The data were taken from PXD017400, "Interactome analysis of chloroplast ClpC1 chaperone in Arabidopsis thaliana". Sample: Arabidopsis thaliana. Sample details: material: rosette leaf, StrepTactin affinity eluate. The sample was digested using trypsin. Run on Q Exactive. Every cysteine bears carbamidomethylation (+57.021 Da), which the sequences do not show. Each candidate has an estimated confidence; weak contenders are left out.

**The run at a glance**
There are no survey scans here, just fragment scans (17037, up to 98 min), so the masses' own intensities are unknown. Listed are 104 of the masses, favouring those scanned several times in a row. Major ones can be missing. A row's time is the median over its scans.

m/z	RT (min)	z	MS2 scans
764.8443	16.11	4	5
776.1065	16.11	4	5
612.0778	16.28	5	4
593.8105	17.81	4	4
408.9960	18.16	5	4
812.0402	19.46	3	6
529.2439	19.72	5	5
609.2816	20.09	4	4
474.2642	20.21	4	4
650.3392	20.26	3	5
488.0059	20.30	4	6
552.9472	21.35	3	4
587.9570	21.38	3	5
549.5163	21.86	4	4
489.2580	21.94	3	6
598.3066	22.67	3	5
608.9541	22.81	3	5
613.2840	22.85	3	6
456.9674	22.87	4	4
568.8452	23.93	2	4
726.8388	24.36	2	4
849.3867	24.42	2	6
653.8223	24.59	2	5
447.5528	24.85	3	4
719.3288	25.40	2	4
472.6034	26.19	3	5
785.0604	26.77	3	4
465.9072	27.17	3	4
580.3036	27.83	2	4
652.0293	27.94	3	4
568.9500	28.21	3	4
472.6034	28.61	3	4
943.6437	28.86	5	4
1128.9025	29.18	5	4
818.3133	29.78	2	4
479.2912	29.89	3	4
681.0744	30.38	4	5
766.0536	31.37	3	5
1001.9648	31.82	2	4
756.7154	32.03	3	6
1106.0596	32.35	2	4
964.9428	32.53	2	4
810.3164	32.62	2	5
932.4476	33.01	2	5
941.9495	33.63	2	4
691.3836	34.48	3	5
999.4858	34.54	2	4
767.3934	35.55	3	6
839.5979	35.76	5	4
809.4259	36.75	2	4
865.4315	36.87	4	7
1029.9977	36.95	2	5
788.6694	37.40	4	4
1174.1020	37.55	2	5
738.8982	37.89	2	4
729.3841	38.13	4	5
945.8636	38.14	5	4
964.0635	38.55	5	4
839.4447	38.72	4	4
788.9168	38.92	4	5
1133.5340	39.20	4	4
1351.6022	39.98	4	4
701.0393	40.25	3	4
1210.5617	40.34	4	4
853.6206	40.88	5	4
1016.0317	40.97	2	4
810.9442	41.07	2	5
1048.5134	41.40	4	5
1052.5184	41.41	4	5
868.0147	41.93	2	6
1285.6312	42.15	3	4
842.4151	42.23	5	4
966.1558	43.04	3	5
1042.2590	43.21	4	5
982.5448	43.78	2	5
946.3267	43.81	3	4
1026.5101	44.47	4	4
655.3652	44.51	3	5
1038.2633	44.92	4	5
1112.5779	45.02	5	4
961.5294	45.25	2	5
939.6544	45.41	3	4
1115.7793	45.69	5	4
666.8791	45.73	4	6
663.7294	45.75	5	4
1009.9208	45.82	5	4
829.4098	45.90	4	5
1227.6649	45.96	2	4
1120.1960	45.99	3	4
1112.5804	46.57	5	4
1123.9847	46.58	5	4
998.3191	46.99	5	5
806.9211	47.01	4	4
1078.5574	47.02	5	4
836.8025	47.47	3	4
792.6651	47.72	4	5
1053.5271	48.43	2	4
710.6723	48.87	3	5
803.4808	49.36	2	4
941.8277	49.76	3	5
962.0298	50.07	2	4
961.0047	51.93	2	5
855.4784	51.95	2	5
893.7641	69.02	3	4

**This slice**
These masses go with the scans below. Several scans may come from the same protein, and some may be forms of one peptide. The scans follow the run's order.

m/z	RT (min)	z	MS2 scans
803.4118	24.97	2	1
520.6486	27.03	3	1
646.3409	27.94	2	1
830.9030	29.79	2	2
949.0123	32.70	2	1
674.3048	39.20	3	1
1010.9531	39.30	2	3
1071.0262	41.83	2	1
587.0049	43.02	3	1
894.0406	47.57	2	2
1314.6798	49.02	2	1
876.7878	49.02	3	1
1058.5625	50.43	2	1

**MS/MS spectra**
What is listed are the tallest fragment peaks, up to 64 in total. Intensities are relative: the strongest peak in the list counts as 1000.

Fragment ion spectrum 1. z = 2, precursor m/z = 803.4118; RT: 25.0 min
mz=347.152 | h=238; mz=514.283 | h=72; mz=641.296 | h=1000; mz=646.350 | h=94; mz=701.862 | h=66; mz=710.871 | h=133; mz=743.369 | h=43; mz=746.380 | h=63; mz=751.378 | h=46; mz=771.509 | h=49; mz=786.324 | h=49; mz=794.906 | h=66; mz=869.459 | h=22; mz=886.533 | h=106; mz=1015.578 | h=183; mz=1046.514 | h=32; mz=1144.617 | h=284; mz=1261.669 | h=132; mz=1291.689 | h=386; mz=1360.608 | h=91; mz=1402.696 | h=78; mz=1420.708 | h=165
Sequence: NAEFEEDKNLGLVK [0.99]
Source protein: COP9 signalosome complex subunit 3 (AT9943_LOCUS19111, A0A7G2FEI6)
Peak annotations:
y11: 1291.689
y10: 1144.617
y9: 1015.578
y12: 1420.708
y12++: 710.871
y8: 886.533
y11++: 646.350
y12-H2O++: 701.862
precursor-NH3++: 794.906
y13++: 746.380
y7: 771.509

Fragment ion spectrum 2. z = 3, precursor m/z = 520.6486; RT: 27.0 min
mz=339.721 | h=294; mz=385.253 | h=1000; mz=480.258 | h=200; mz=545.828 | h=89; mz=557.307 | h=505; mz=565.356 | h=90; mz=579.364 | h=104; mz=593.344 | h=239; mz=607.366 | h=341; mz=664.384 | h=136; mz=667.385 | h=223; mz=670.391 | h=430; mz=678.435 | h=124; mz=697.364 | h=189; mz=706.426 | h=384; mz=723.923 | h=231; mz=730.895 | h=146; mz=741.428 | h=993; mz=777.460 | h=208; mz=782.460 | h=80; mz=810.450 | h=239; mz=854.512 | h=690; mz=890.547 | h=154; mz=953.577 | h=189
Sequence: ILKDHVIALGDPLR [0.99]
Source protein: COP9 signalosome complex subunit 3 (AT9943_LOCUS19111, A0A7G2FEI6)
Peak annotations:
y3: 385.253
y7: 741.428
y8: 854.512
y5: 557.307
y6: 670.391
b6: 706.426
b5: 607.366
y13++: 723.923
y12++: 667.385
KDHV internal: 480.258
y9: 953.577
b8: 890.547
a6: 678.435
a5: 579.364
y10++: 545.828

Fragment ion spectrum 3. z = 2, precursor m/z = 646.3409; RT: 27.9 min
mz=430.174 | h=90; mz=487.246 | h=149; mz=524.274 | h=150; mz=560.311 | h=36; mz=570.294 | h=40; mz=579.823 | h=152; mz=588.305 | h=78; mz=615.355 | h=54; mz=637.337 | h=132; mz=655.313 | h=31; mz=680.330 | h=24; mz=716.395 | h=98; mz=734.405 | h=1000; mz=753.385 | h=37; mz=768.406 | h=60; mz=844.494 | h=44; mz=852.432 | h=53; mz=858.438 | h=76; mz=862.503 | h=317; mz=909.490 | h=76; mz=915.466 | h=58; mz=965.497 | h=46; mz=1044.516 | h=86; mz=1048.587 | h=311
Sequence: DQWKPIFETK [0.99]
Source protein: Vicilin-like seed storage protein At4g36700 (At4g36700, F4JQG6)
Peak annotations:
y6: 734.405
y7: 862.503
y8: 1048.587
y9-H2O++: 579.823
y4: 524.274
precursor-H2O++: 637.337
y6-H2O: 716.395
b3: 430.174
b8: 1044.516
PIFET internal: 588.305
b6: 768.406
b7: 915.466
y7-H2O: 844.494
b5: 655.313

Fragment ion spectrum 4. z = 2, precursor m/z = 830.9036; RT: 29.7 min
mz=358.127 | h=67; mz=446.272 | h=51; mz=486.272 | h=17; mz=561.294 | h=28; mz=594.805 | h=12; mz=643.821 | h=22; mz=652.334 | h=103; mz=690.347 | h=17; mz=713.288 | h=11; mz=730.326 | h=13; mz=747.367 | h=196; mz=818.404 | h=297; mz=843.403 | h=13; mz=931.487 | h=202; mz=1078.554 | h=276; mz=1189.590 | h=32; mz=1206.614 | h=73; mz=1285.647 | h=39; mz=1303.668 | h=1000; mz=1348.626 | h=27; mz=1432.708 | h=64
Sequence: NNEPQFLAGEDSALR [0.99]
Source protein: Vicilin-like seed storage protein At4g36700 (At4g36700, F4JQG6)
Peak annotations:
y12: 1303.668
y8: 818.404
y10: 1078.554
y9: 931.487
y7: 747.367
y12++: 652.334
y11: 1206.614
y13: 1432.708
y4: 446.272
y12-H2O: 1285.647
y11-NH3: 1189.590
y5: 561.294
y12-NH3++: 643.821
PQFL internal: 486.272
y6: 690.347
b6: 730.326
b7: 843.403
y11-H2O++: 594.805
b6-NH3: 713.288

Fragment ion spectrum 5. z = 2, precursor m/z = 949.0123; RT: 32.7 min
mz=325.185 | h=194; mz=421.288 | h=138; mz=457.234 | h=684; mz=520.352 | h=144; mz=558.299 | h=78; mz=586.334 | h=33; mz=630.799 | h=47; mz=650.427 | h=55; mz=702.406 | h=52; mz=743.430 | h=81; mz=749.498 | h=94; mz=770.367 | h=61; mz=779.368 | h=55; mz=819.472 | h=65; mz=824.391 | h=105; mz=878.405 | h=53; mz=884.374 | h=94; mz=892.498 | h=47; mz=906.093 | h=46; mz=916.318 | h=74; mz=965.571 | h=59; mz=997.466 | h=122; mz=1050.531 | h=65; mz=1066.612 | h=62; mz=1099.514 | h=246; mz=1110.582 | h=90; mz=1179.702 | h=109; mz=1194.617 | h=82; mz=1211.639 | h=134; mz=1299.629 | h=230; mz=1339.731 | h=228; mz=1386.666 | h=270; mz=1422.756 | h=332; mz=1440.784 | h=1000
Sequence: TKPPLIVSETLCTPGVAN [0.90]
Source protein: Vicilin-like seed storage protein At4g36700 (At4g36700, F4JQG6)
Peak annotations:
b13: 1440.784
y5: 457.234
b13-H2O: 1422.756
b12: 1339.731
PPLIV internal: 520.352
b11: 1179.702
b7: 749.498
y6: 558.299
b10: 1066.612
b9: 965.571
b6: 650.427

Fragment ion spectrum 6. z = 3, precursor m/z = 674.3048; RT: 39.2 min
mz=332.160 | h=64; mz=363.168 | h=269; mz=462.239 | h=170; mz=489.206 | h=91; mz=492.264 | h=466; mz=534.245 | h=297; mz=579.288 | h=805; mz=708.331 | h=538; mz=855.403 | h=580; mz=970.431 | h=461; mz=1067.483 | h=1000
Sequence: TFNVFESEPDFESPYGR [0.99]
Source protein: Vicilin-like seed storage protein At4g36700 (At4g36700, F4JQG6)
Peak annotations:
y9: 1067.483
y5: 579.288
y7: 855.403
y6: 708.331
y4: 492.264
y8: 970.431
y9++: 534.245
b3: 363.168
b4: 462.239

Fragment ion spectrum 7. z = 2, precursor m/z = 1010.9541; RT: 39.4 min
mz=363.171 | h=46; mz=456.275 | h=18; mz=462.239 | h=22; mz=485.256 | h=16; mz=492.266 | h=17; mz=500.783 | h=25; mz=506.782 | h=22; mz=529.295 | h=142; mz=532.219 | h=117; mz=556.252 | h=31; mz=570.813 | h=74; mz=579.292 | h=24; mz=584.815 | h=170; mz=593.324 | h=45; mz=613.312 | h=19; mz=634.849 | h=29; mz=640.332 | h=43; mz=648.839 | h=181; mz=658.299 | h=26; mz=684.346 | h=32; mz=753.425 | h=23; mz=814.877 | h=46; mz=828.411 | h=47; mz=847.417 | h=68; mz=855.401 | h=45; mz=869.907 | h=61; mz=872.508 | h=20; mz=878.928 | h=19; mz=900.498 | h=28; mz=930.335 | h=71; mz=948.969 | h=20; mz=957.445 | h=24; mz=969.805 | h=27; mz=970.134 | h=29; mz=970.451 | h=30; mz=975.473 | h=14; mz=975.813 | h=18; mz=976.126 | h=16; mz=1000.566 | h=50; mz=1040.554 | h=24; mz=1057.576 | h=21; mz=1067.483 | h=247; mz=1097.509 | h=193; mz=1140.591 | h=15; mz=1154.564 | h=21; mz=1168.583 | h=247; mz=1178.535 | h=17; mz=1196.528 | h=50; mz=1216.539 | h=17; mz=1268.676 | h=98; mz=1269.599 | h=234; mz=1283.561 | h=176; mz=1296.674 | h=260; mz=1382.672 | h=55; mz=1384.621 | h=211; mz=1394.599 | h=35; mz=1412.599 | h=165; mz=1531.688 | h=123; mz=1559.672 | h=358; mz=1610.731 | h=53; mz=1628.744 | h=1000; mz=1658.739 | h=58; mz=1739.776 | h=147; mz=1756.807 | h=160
The same neutral mass as scan 6, at another charge and at about the same time. Recurring here: scan 6's b3, b4, y5, y7 and y9.
Sequence: TFNVFESEPDFESPYGR [0.99]
Source protein: Vicilin-like seed storage protein At4g36700 (At4g36700, F4JQG6)
Peak annotations:
y13: 1559.672
y9: 1067.483
y11: 1283.561
y12: 1412.599
y14: 1658.739
y10: 1196.528
b3: 363.171
y7: 855.401
y12-H2O: 1394.599
y5: 579.292
b4: 462.239

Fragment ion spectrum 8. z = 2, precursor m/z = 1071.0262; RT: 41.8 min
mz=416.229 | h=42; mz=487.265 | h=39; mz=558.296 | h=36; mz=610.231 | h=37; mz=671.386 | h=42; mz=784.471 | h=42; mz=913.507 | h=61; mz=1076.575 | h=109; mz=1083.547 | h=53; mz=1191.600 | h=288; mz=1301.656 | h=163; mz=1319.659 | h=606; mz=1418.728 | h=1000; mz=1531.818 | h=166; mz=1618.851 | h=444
Sequence: FCSQSIVQDYELLAASGPR [0.99]
Source protein: 15-cis-phytoene desaturase, chloroplastic/chromoplastic (PDS, Q07356)
Peak annotations:
y13: 1418.728
y12: 1319.659
y15: 1618.851
y11: 1191.600
y14: 1531.818
y12-H2O: 1301.656
y10: 1076.575
y9: 913.507
y4: 416.229
y8: 784.471
y7: 671.386
y5: 487.265
b5: 610.231
y6: 558.296

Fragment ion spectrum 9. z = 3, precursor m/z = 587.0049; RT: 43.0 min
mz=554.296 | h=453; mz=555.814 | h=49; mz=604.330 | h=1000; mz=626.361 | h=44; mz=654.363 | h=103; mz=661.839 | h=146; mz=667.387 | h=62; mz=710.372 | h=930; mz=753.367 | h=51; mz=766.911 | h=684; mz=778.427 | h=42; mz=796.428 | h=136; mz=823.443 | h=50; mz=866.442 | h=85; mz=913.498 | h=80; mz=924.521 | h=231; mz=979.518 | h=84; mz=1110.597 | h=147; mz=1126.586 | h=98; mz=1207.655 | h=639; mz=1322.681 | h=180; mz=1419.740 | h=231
Sequence: LLLPDPWKEIPYFK [0.90]
Source protein: 15-cis-phytoene desaturase, chloroplastic/chromoplastic (PDS, Q07356)
Peak annotations:
y9++: 604.330
y11++: 710.372
y12++: 766.911
y9: 1207.655
y4: 554.296
y11: 1419.740
y7: 924.521
y10: 1322.681
y8: 1110.597
y10++: 661.839
y6: 796.428
PWKEI internal: 654.363
y5: 667.387
y13++: 823.443
y6-H2O: 778.427

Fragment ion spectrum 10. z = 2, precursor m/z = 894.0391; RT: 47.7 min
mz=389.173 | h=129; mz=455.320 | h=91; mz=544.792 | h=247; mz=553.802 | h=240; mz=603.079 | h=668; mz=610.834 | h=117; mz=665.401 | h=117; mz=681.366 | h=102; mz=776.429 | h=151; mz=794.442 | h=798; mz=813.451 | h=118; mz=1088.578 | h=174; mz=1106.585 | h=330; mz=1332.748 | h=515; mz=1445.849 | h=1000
Sequence: IHSITLEPNTILLPLL [0.90]
Source protein: Vicilin-like seed storage protein At4g36700 (At4g36700, F4JQG6)
Peak annotations:
b13: 1445.849
b7: 794.442
b12: 1332.748
b10: 1106.585
b10-H2O++: 544.792
b10++: 553.802
b10-H2O: 1088.578
b7-H2O: 776.429
b6: 665.401
y4: 455.320

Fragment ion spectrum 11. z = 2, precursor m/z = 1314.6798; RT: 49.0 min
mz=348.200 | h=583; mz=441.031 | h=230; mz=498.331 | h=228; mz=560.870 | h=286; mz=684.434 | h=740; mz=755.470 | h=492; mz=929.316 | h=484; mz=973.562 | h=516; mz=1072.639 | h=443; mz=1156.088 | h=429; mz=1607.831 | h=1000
Sequence: SFLLTN(deam)GSTVEGDAYVFAAPVDILK [0.60]
Source protein: 15-cis-phytoene desaturase, chloroplastic/chromoplastic (PDS, Q07356), if the peptide is right
Peak annotations:
y15: 1607.831
y6: 684.434
y9: 973.562
y7: 755.470
y10: 1072.639

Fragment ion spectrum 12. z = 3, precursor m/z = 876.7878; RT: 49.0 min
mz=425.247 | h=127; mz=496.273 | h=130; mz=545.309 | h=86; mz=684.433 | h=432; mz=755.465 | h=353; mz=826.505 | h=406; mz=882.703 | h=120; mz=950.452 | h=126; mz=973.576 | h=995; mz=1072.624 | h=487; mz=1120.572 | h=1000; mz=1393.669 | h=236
Sequence: SFLLTN(deam)GSTVEGDAYVFAAPVDILK [0.90]
Source protein: 15-cis-phytoene desaturase, chloroplastic/chromoplastic (PDS, Q07356)
Peak annotations:
y9: 973.576
y10: 1072.624
y6: 684.433
y8: 826.505
y7: 755.465
b14: 1393.669

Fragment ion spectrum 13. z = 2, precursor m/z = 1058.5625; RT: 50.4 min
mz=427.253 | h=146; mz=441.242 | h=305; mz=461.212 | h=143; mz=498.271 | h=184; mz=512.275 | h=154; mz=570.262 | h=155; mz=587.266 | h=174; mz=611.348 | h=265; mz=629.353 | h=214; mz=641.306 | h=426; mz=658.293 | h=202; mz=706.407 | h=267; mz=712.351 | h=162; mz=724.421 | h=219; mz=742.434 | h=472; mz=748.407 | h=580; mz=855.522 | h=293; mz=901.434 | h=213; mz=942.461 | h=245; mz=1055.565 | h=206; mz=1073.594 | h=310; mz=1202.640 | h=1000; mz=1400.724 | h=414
Sequence: unknown

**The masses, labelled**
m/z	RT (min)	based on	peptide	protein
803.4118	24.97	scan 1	NAEFEEDKNLGLVK	COP9 signalosome complex subunit 3 (A0A7G2FEI6)
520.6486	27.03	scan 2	ILKDHVIALGDPLR	COP9 signalosome complex subunit 3 (A0A7G2FEI6)
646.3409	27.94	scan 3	DQWKPIFETK	At4g36700
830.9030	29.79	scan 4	NNEPQFLAGEDSALR	At4g36700
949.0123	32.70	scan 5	TKPPLIVSETLCTPGVAN	At4g36700
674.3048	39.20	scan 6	TFNVFESEPDFESPYGR	At4g36700
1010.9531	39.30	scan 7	TFNVFESEPDFESPYGR	At4g36700
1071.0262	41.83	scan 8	FCSQSIVQDYELLAASGPR	PDS
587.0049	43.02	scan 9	LLLPDPWKEIPYFK	PDS
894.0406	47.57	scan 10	IHSITLEPNTILLPLL	At4g36700
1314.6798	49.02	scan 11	SFLLTN(deam)GSTVEGDAYVFAAPVDILK (uncertain)	PDS, if the peptide is right
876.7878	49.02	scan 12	SFLLTN(deam)GSTVEGDAYVFAAPVDILK	PDS
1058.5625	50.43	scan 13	unassigned	-

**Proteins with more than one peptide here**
- Scans 1 and 2: 2 peptides of COP9 signalosome complex subunit 3 (AT9943_LOCUS19111, A0A7G2FEI6). These scans cover residues 111-124 and 283-296 of its 921 residues.
- Scans 3, 4, 5, 6, 7 and 10: 5 peptides of Vicilin-like seed storage protein At4g36700 (At4g36700, F4JQG6). These scans cover residues 52-61, 82-97, 208-225, 264-280 and 388-402 of its 522 residues.
- Scans 8, 9 and 12: 3 peptides of 15-cis-phytoene desaturase, chloroplastic/chromoplastic (PDS, Q07356). These scans cover residues 343-381 and 538-556 of its 566 residues. Scan 11 may belong here too.